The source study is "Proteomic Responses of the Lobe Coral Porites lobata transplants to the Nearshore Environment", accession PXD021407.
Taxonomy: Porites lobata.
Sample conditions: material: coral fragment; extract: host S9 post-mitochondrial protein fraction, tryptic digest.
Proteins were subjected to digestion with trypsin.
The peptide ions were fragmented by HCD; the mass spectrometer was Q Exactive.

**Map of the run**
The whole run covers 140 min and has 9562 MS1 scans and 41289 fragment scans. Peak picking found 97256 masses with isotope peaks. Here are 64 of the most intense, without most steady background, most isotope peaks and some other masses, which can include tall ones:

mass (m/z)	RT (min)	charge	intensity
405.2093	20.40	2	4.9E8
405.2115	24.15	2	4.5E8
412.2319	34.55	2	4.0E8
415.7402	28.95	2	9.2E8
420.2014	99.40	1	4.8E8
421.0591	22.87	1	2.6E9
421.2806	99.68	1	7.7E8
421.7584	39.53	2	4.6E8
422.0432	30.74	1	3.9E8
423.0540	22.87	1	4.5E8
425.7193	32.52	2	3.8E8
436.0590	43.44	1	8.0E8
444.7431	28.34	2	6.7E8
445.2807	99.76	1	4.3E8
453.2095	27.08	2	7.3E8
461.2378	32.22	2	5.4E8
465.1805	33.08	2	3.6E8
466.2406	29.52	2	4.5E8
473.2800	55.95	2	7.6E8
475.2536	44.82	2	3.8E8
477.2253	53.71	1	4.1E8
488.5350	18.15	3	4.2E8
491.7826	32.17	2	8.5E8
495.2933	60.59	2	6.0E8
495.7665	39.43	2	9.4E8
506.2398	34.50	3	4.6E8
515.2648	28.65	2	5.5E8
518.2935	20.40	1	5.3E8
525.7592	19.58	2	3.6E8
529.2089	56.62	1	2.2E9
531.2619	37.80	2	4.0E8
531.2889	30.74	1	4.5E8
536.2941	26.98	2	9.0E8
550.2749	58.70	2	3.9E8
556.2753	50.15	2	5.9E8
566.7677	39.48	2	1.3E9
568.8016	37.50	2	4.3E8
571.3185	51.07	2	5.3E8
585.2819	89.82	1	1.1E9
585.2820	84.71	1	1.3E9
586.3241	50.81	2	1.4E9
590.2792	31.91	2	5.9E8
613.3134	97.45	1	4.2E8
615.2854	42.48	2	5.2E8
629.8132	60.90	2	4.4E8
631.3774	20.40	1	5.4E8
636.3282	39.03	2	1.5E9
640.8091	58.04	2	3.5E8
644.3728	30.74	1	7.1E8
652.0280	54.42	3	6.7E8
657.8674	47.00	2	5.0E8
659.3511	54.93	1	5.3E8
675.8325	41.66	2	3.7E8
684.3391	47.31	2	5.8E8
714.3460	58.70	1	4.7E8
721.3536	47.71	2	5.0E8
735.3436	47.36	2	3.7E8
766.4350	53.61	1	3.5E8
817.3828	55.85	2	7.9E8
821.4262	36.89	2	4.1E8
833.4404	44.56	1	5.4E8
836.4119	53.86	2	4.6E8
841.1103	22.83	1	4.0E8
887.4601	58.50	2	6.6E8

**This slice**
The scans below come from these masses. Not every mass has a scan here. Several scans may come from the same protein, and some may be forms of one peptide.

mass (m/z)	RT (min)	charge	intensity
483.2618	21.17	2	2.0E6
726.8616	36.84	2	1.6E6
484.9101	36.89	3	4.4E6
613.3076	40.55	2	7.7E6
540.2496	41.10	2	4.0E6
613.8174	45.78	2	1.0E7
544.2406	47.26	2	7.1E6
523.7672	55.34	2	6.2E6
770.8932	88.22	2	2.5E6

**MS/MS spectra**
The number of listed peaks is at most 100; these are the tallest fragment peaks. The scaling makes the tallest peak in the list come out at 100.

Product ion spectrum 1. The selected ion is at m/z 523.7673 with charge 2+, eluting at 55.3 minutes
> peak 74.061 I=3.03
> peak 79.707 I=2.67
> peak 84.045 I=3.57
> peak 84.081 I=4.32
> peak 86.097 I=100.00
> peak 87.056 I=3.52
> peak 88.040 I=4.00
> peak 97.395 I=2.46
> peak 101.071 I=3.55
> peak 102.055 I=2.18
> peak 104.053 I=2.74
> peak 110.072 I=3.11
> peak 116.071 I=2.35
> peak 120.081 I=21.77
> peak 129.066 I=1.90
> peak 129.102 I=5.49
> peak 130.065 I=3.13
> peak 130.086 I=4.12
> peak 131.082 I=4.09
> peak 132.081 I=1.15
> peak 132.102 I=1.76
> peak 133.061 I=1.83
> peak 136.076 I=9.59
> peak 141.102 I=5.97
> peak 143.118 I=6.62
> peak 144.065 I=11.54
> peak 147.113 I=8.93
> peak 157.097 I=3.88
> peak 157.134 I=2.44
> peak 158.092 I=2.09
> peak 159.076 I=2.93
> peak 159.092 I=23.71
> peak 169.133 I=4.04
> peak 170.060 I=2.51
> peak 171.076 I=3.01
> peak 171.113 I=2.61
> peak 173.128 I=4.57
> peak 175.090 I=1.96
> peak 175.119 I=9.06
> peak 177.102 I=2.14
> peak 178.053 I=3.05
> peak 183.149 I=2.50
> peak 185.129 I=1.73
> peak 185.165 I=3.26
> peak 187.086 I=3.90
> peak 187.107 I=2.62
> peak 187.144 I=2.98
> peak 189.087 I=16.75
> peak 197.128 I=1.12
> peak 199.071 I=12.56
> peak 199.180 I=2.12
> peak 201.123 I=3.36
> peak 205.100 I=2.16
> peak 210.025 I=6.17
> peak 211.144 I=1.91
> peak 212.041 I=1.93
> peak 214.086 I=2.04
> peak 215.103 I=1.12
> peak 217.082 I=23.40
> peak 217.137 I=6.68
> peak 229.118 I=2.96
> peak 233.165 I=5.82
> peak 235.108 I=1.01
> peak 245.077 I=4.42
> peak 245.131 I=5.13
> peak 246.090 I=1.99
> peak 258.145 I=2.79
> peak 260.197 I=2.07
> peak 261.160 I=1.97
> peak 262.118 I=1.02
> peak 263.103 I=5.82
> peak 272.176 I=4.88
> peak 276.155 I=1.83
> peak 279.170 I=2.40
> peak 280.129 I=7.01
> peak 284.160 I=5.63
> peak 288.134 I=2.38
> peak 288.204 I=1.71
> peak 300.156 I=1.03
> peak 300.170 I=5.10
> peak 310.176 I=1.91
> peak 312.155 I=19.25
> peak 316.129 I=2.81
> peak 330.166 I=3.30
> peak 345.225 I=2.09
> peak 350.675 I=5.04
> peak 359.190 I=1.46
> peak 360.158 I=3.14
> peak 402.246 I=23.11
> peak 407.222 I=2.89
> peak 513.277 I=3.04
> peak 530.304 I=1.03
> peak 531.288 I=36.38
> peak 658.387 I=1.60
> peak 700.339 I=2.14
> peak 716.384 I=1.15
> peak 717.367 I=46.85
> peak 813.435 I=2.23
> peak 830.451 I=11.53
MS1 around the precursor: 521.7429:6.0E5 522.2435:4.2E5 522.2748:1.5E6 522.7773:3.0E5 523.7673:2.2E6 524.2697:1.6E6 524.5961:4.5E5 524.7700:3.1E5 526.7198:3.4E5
Fragment assignments:
175.119 → y1
288.204 → y2
345.225 → y3
402.246 → y4
531.288 → y5
717.367 → y6
359.190 → y6++
830.451 → y7
217.082 → b2
330.166 → b3
158.092 → y1-NH3
513.277 → y5-H2O
700.339 → y6-NH3
350.675 → y6-NH3++
199.071 → b2-H2O
312.155 → b3-H2O
88.040 → a1
189.087 → a2
143.118 → int GI-CO
171.113 → int GI
272.176 → int LW-CO
288.134 → int WE-CO
300.170 → int LW
316.129 → int WE
74.061 → imm. T
84.045 → imm. E-H2O
86.097 → imm. L/I
102.055 → imm. E
159.092 → imm. W
Best hit: DTLWEGGIR, probability 99%
From: Sulfatase N-terminal domain-containing protein (PLOB_00017017, A0ABN8R810)

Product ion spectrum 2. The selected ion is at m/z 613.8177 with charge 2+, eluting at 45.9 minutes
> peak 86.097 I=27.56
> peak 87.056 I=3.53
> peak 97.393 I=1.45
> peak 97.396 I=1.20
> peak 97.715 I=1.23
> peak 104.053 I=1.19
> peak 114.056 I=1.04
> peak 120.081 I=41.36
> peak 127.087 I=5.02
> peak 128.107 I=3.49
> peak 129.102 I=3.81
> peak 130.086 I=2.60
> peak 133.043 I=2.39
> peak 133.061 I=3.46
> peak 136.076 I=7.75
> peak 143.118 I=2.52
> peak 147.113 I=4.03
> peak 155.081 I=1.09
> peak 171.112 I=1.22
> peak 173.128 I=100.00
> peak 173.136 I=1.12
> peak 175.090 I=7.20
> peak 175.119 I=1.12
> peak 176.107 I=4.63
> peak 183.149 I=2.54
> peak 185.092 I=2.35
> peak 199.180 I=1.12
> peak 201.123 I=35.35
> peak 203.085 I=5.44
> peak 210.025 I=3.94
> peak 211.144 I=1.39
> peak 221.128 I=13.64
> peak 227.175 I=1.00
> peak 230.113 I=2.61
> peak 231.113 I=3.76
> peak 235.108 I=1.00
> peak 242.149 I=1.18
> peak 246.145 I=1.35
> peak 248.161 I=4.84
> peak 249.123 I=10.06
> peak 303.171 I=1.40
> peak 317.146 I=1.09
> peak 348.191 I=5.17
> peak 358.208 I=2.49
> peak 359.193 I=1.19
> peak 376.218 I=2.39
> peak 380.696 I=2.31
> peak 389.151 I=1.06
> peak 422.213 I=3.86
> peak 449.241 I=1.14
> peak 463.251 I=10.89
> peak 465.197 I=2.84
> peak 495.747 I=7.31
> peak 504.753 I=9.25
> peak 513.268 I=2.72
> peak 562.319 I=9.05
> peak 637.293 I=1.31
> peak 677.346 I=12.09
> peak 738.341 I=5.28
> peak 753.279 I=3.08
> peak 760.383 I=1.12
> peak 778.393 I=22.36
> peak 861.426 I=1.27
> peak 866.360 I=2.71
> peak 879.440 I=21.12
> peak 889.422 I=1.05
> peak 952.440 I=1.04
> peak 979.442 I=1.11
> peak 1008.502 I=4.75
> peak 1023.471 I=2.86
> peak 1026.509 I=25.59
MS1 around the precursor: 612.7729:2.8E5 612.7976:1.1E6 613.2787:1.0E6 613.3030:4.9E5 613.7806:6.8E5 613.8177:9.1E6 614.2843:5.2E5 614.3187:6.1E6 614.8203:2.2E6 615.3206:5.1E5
Fragment assignments:
147.113 → y1
248.161 → y2
376.218 → y3
463.251 → y4
562.319 → y5
677.346 → y6
778.393 → y7
879.440 → y8
1026.509 → y9
201.123 → b2
348.191 → b3
449.241 → b4
129.102 → y1-H2O
130.086 → y1-NH3
358.208 → y3-H2O
359.193 → y3-NH3
760.383 → y7-H2O
380.696 → y7-H2O++
861.426 → y8-H2O
1008.502 → y9-H2O
504.753 → y9-H2O++
173.128 → a2
221.128 → int FT-CO
230.113 → int QT
231.113 → int FT-H2O
249.123 → int FT
317.146 → int SQT
465.197 → int FTTD
86.097 → imm. L/I
120.081 → imm. F
Best hit: SIFTTDVSQTK, probability 99%
From: Phytanoyl-CoA dioxygenase domain-containing protein 1 (PLOB_00028442, A0ABN8NU73)

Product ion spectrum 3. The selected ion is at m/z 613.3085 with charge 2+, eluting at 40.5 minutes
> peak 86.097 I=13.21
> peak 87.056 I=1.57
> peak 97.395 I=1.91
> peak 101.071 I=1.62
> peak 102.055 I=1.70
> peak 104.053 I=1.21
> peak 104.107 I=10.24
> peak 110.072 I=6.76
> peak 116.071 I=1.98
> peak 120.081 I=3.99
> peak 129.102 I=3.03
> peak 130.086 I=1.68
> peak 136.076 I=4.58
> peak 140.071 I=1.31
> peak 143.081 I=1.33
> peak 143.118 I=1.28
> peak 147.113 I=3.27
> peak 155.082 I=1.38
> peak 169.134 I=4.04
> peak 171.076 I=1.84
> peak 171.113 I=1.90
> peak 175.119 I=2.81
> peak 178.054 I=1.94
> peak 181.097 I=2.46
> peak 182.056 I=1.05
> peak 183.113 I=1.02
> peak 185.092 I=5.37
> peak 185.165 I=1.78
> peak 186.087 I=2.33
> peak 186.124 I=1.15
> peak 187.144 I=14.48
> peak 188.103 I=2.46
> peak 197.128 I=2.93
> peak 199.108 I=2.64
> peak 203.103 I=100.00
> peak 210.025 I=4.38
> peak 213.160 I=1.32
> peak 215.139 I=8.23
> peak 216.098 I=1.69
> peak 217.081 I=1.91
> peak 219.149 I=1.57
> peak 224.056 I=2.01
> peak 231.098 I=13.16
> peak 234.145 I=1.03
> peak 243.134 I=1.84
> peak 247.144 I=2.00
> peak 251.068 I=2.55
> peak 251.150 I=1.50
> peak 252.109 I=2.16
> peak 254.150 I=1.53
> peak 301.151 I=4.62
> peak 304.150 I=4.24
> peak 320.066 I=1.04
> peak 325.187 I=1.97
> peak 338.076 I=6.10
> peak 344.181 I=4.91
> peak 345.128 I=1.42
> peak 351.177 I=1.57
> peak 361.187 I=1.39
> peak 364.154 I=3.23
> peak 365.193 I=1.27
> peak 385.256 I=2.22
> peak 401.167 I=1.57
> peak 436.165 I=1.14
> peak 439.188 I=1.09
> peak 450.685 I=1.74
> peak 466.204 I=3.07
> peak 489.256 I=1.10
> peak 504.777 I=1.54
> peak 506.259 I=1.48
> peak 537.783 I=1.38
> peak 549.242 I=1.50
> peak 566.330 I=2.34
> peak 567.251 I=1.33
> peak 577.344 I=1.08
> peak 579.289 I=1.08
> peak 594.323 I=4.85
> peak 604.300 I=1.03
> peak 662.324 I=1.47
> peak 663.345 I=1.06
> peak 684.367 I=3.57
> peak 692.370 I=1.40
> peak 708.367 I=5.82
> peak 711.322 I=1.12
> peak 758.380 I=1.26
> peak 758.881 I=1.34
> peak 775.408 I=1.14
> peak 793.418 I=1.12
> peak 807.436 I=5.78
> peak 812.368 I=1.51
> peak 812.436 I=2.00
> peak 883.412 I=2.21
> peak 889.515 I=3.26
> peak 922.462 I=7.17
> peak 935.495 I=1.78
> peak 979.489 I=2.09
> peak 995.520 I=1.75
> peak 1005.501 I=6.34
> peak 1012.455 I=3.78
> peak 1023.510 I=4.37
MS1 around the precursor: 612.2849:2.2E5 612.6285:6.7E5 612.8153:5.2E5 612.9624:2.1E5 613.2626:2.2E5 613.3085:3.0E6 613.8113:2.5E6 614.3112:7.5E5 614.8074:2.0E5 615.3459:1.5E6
Fragment assignments:
203.103 → y2
304.150 → y3
995.520 → y9
231.098 → b2
344.181 → b3
594.323 → b5
708.367 → b6
807.436 → b7
922.462 → b8
1023.510 → b9
185.092 → y2-H2O
401.167 → y4-H2O
489.256 → y9-H2O++
1005.501 → b9-H2O
566.330 → a5
604.300 → parent-H2O++
171.113 → int TP-CO
181.097 → int TP-H2O
199.108 → int TP
215.139 → int EI-CO
217.081 → int DT
243.134 → int EI
251.150 → int LH
252.109 → int HN
351.177 → int HNV
365.193 → int LHN
466.204 → int HNVD
86.097 → imm. L/I
87.056 → imm. N
102.055 → imm. E
110.072 → imm. H
Best hit: TEILHNVDTPS, probability 99%
From: Sulfatase N-terminal domain-containing protein (PLOB_00017017, A0ABN8R810)

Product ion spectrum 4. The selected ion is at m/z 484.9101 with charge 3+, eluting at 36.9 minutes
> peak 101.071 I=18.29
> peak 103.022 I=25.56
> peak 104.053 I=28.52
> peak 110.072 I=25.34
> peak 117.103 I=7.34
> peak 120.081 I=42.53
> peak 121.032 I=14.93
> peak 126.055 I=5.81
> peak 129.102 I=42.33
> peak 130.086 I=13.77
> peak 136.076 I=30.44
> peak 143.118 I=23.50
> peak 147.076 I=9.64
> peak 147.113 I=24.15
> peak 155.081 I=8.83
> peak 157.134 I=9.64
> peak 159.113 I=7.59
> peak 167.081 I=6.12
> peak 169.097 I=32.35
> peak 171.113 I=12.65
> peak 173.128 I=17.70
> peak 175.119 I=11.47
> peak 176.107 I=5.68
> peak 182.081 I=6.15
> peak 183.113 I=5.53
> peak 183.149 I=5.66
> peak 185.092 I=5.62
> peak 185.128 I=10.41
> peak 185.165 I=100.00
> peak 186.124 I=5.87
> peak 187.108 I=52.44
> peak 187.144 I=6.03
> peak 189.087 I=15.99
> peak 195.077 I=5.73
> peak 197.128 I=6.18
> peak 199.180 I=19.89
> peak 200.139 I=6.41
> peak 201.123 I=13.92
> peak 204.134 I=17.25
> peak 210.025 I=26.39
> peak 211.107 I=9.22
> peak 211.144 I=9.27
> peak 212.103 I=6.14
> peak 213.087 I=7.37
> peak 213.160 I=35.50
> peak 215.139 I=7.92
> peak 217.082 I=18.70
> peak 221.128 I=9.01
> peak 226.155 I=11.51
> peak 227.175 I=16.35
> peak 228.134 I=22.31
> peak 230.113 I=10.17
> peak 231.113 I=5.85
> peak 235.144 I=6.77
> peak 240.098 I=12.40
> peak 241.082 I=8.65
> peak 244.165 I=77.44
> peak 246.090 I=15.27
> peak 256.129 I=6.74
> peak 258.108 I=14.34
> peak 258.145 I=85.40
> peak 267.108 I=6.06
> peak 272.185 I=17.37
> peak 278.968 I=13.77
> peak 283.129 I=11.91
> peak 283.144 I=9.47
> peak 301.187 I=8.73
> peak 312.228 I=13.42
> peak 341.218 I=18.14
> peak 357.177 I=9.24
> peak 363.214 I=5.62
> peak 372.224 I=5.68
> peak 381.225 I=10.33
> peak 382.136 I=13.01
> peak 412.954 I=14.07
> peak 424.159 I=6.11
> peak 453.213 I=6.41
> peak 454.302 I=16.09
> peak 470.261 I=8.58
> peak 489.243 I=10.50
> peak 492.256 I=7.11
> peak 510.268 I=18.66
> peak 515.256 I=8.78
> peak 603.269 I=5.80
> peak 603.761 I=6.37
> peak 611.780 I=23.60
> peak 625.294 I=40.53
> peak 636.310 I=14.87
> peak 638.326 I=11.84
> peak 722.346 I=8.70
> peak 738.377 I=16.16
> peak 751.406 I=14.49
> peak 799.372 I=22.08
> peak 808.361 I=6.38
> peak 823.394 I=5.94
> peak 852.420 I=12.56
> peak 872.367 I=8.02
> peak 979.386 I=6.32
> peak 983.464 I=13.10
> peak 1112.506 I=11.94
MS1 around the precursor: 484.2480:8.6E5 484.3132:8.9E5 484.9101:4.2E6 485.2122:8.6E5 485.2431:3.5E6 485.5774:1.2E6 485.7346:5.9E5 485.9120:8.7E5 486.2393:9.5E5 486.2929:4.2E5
Fragment assignments:
147.113 → y1
244.165 → y2
381.225 → y3
510.268 → y4
625.294 → y5
738.377 → y6
852.420 → y7
983.464 → y8
1112.506 → y9
213.160 → b2
341.218 → b3
470.261 → b4
129.102 → y1-H2O
130.086 → y1-NH3
226.155 → y2-H2O
363.214 → y3-H2O
492.256 → y4-H2O
611.780 → y10-H2O++
185.165 → a2
357.177 → int VQE
382.136 → int DEH
101.071 → imm. Q
104.053 → imm. M
110.072 → imm. H
Best hit: IVQEMNLDEHPK, probability 99%
From: Phytanoyl-CoA dioxygenase domain-containing protein 1 (PLOB_00028442, A0ABN8NU73)

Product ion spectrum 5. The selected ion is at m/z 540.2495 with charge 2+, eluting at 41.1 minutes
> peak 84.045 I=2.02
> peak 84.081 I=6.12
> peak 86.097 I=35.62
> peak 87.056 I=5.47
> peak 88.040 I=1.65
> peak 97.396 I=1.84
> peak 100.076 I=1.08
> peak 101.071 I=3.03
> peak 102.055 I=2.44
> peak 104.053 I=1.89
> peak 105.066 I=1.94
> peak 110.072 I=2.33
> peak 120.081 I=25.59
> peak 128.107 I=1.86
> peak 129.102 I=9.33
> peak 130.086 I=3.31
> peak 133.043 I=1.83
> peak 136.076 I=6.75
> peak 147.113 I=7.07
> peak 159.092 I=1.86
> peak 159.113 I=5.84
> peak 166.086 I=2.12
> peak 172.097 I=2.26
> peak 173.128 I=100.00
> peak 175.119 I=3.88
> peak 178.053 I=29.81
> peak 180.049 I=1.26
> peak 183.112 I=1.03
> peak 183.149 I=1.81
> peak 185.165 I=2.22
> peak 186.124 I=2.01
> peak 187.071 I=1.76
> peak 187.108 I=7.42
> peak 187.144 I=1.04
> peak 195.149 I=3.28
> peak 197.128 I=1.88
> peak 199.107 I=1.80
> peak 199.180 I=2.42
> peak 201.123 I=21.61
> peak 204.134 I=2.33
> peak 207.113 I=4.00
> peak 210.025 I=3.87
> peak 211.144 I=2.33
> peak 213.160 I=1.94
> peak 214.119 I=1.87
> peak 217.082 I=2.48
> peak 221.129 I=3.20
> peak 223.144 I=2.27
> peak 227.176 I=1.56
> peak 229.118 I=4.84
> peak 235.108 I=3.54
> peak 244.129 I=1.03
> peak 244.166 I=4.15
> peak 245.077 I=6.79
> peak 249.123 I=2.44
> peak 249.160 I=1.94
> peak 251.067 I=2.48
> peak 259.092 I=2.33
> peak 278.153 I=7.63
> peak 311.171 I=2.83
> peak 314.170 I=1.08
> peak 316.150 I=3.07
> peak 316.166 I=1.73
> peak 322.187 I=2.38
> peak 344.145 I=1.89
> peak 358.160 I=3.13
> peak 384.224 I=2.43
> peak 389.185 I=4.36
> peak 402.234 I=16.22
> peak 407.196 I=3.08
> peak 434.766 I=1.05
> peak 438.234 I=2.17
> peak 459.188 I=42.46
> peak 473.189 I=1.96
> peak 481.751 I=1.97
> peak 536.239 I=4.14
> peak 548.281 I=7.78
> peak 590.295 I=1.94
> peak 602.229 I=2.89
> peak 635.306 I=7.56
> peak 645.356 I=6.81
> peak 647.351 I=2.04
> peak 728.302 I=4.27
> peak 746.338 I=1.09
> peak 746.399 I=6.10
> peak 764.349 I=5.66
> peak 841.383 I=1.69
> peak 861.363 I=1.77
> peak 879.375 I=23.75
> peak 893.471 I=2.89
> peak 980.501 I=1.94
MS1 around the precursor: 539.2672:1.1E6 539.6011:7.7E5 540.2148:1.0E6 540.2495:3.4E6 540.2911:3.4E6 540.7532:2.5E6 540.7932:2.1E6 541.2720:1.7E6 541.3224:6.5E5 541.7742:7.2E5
Fragment assignments:
147.113 → y1
278.153 → y2
407.196 → y3
536.239 → y4
635.306 → y5
764.349 → y6
879.375 → y7
201.123 → b2
316.150 → b3
129.102 → y1-H2O
130.086 → y1-NH3
389.185 → y3-H2O
746.338 → y6-H2O
861.363 → y7-H2O
183.112 → b2-H2O
173.128 → a2
217.082 → int DE-CO
229.118 → int LD
245.077 → int DE
259.092 → int EE
344.145 → int DEV
358.160 → int LDE
473.189 → int DEVE
84.045 → imm. E-H2O
84.081 → imm. K-NH3
86.097 → imm. L/I
88.040 → imm. D
102.055 → imm. E
104.053 → imm. M
Best hit: SLDEVEEMK, probability 99%
From: Phytanoyl-CoA dioxygenase domain-containing protein 1 (PLOB_00028442, A0ABN8NU73)

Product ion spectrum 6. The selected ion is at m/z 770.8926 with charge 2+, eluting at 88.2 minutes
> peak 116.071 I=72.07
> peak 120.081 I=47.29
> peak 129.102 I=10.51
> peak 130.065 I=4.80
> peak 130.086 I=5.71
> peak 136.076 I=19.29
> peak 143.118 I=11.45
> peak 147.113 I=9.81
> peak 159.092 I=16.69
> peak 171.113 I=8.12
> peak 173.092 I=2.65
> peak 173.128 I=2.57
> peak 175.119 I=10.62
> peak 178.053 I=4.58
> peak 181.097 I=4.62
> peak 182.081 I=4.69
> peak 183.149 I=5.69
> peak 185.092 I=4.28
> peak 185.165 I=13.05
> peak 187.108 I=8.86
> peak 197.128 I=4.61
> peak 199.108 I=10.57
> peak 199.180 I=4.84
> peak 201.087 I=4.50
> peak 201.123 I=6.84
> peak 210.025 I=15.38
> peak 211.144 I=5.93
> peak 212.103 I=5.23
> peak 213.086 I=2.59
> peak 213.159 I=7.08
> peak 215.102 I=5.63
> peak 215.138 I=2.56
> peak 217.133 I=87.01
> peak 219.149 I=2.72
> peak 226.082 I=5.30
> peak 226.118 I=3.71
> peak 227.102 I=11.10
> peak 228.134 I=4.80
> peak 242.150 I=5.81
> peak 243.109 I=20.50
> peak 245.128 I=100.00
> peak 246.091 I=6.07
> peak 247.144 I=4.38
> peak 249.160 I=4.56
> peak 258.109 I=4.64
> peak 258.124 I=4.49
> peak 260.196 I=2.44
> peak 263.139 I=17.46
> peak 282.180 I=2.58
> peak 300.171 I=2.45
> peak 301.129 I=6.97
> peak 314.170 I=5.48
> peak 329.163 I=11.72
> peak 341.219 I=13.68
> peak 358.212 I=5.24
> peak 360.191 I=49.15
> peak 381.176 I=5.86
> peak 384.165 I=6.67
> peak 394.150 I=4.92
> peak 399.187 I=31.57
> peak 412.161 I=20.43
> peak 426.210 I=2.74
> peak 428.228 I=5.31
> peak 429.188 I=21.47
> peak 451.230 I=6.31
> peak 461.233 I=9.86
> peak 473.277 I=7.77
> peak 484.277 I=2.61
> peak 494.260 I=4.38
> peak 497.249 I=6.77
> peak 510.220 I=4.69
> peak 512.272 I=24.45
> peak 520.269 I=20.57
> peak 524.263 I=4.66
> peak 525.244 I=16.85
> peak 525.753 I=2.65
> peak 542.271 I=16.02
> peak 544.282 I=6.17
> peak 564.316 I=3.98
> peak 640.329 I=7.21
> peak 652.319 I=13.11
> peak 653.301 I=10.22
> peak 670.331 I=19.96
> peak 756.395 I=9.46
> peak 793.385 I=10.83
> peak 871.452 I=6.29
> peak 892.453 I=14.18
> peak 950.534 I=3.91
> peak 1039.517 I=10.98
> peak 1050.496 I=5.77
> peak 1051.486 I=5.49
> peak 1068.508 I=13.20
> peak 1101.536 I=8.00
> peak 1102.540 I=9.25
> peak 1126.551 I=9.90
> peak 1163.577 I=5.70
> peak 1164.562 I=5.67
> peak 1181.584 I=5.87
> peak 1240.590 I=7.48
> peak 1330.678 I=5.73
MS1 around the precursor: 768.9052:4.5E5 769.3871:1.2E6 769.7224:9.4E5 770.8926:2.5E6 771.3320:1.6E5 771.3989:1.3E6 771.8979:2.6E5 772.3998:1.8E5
Fragment assignments:
116.071 → y1
263.139 → y2
360.191 → y3
473.277 → y4
871.452 → y8
243.109 → b2
429.188 → b3
542.271 → b4
670.331 → b5
1068.508 → b9
1181.584 → b10
245.128 → y2-H2O
756.395 → y7-H2O
226.082 → b2-NH3
412.161 → b3-NH3
524.263 → b4-H2O
525.244 → b4-NH3
652.319 → b5-H2O
653.301 → b5-NH3
1050.496 → b9-H2O
1051.486 → b9-NH3
1163.577 → b10-H2O
1164.562 → b10-NH3
314.170 → int AEL
358.212 → int LPF
399.187 → int PTAE
428.228 → int WLQ
512.272 → int PTAEL
120.081 → imm. F
159.092 → imm. W
Best hit: QNWLQPTAELPFP, probability 99%
From: Phytanoyl-CoA dioxygenase domain-containing protein 1 (PLOB_00028442, A0ABN8NU73)

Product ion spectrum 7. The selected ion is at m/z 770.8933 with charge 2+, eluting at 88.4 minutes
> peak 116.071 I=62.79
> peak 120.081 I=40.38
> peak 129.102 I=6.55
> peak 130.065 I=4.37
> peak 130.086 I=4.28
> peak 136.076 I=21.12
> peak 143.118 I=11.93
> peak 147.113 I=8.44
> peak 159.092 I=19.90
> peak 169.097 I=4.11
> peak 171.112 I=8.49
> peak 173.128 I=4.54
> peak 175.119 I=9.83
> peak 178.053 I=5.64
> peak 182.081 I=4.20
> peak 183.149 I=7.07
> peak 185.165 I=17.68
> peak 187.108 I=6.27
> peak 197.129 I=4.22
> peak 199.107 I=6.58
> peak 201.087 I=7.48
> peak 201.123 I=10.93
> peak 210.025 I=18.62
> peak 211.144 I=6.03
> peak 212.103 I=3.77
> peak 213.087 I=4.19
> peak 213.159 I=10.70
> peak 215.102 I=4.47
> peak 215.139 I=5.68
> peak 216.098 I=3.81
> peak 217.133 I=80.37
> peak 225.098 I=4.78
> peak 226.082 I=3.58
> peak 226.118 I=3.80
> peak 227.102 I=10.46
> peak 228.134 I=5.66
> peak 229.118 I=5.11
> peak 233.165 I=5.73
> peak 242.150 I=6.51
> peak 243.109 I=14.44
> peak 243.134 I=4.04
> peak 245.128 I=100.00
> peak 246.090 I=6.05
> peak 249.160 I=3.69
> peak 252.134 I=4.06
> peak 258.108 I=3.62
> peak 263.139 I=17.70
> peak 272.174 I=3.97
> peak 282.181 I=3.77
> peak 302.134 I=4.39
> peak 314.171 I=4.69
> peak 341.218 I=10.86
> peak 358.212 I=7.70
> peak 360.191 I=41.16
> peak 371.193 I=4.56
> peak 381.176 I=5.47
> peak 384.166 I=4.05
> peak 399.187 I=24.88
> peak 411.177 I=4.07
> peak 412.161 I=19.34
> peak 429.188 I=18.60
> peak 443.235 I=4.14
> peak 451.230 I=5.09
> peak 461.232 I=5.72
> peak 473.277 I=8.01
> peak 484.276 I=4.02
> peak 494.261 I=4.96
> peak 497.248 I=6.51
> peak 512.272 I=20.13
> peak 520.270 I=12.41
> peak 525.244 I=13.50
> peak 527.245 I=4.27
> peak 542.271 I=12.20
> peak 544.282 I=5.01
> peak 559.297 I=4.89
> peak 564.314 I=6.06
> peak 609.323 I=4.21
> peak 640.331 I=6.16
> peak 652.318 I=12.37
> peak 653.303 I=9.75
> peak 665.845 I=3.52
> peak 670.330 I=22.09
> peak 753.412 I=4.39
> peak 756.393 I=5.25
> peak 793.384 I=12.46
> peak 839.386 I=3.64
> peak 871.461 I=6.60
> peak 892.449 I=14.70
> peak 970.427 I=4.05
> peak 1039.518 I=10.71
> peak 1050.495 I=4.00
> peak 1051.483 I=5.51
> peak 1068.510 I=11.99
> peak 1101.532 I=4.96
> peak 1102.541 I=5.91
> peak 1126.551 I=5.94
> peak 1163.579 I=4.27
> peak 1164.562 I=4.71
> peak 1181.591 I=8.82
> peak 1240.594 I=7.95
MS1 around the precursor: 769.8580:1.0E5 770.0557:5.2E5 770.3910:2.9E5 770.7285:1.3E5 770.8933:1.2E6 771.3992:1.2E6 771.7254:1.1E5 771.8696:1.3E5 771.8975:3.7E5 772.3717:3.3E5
Same precursor as scan 6 and at about the same time. Shared peaks include that scan's b5, b9, b10, y1, y2, y3, y4 and y8.
Fragment assignments:
116.071 → y1
263.139 → y2
360.191 → y3
473.277 → y4
871.461 → y8
243.109 → b2
429.188 → b3
542.271 → b4
670.330 → b5
1068.510 → b9
1181.591 → b10
245.128 → y2-H2O
756.393 → y7-H2O
225.098 → b2-H2O
226.082 → b2-NH3
411.177 → b3-H2O
412.161 → b3-NH3
525.244 → b4-NH3
652.318 → b5-H2O
653.303 → b5-NH3
1050.495 → b9-H2O
1051.483 → b9-NH3
1163.579 → b10-H2O
1164.562 → b10-NH3
302.134 → int TAE
314.171 → int AEL
358.212 → int LPF
399.187 → int PTAE
512.272 → int PTAEL
609.323 → int PTAELP
120.081 → imm. F
159.092 → imm. W
Best hit: QNWLQPTAELPFP, probability 99%
From: Phytanoyl-CoA dioxygenase domain-containing protein 1 (PLOB_00028442, A0ABN8NU73)

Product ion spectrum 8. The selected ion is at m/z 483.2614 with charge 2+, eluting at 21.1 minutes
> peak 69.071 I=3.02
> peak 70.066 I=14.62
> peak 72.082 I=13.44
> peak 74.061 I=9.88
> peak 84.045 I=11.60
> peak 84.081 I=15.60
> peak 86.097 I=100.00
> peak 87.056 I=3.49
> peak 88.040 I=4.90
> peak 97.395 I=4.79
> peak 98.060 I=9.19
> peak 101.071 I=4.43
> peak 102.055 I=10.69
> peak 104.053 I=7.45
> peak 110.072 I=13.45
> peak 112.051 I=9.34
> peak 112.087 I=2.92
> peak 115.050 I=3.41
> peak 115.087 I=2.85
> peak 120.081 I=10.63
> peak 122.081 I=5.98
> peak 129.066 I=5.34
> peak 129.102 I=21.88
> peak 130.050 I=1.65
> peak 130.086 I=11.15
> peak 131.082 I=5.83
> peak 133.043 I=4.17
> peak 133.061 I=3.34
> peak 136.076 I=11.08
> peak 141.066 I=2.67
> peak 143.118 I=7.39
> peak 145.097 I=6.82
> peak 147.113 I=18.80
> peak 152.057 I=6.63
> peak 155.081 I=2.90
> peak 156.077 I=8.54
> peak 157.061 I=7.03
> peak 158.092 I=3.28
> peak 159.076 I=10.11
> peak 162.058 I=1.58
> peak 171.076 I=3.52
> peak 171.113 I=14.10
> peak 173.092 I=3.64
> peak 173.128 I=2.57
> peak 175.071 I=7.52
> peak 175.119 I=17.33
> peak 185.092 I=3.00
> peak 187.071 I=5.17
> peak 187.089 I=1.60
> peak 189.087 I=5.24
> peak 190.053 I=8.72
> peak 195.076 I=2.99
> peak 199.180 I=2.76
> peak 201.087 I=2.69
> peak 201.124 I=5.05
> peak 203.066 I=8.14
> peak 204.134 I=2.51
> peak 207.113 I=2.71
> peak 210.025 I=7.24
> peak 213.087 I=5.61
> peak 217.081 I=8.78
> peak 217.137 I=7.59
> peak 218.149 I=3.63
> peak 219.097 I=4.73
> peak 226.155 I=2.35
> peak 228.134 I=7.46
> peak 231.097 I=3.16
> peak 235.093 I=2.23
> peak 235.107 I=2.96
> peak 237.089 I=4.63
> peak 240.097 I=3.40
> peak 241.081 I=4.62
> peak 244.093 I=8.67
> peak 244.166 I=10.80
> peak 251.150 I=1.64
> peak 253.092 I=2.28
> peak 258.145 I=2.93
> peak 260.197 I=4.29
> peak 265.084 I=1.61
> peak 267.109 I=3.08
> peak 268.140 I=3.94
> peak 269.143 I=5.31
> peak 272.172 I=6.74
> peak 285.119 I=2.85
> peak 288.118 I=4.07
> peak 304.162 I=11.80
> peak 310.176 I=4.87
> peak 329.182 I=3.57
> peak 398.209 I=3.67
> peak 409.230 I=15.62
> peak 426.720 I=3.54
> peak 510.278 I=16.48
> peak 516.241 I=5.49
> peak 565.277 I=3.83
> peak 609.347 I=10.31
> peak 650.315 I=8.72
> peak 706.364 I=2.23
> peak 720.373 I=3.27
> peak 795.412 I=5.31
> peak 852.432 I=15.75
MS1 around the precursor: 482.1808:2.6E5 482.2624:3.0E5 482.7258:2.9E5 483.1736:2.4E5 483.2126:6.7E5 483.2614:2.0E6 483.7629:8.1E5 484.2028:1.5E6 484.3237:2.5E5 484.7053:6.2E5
Fragment assignments:
175.119 → y1
409.230 → y3
510.278 → y4
609.347 → y5
795.412 → y7
398.209 → y7++
852.432 → y8
426.720 → y8++
171.113 → b2
228.134 → b3
158.092 → y1-NH3
720.373 → y6-H2O
143.118 → a2
244.093 → int GGE
70.066 → imm. P
72.082 → imm. V
74.061 → imm. T
84.045 → imm. E-H2O
86.097 → imm. L/I
102.055 → imm. E
110.072 → imm. H
112.087 → imm. R-NH3
Best hit: IGGEVTPHR, probability 99%
From: Phytanoyl-CoA dioxygenase domain-containing protein 1 (PLOB_00028442, A0ABN8NU73)

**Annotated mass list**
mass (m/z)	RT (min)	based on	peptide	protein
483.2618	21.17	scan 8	IGGEVTPHR	Phytanoyl-CoA dioxygenase domain-containing protein 1 (A0ABN8NU73)
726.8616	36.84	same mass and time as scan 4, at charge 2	IVQEMNLDEHPK	Phytanoyl-CoA dioxygenase domain-containing protein 1 (A0ABN8NU73)
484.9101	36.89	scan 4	IVQEMNLDEHPK	Phytanoyl-CoA dioxygenase domain-containing protein 1 (A0ABN8NU73)
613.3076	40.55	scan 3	TEILHNVDTPS	Sulfatase N-terminal domain-containing protein (A0ABN8R810)
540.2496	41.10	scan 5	SLDEVEEMK	Phytanoyl-CoA dioxygenase domain-containing protein 1 (A0ABN8NU73)
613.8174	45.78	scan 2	SIFTTDVSQTK	Phytanoyl-CoA dioxygenase domain-containing protein 1 (A0ABN8NU73)
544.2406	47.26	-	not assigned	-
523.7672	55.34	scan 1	DTLWEGGIR	Sulfatase N-terminal domain-containing protein (A0ABN8R810)
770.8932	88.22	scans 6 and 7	QNWLQPTAELPFP	Phytanoyl-CoA dioxygenase domain-containing protein 1 (A0ABN8NU73)

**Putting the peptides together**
- Scans 1 and 3: 2 peptides of Sulfatase N-terminal domain-containing protein (PLOB_00017017, A0ABN8R810). These scans cover residues 293-301 and 365-375 of its 498 residues.
- Scans 2, 4, 5, 6, 7 and 8: 5 peptides of Phytanoyl-CoA dioxygenase domain-containing protein 1 (PLOB_00028442, A0ABN8NU73). These scans cover residues 28-36, 42-64, 149-157 and 276-288 of its 293 residues.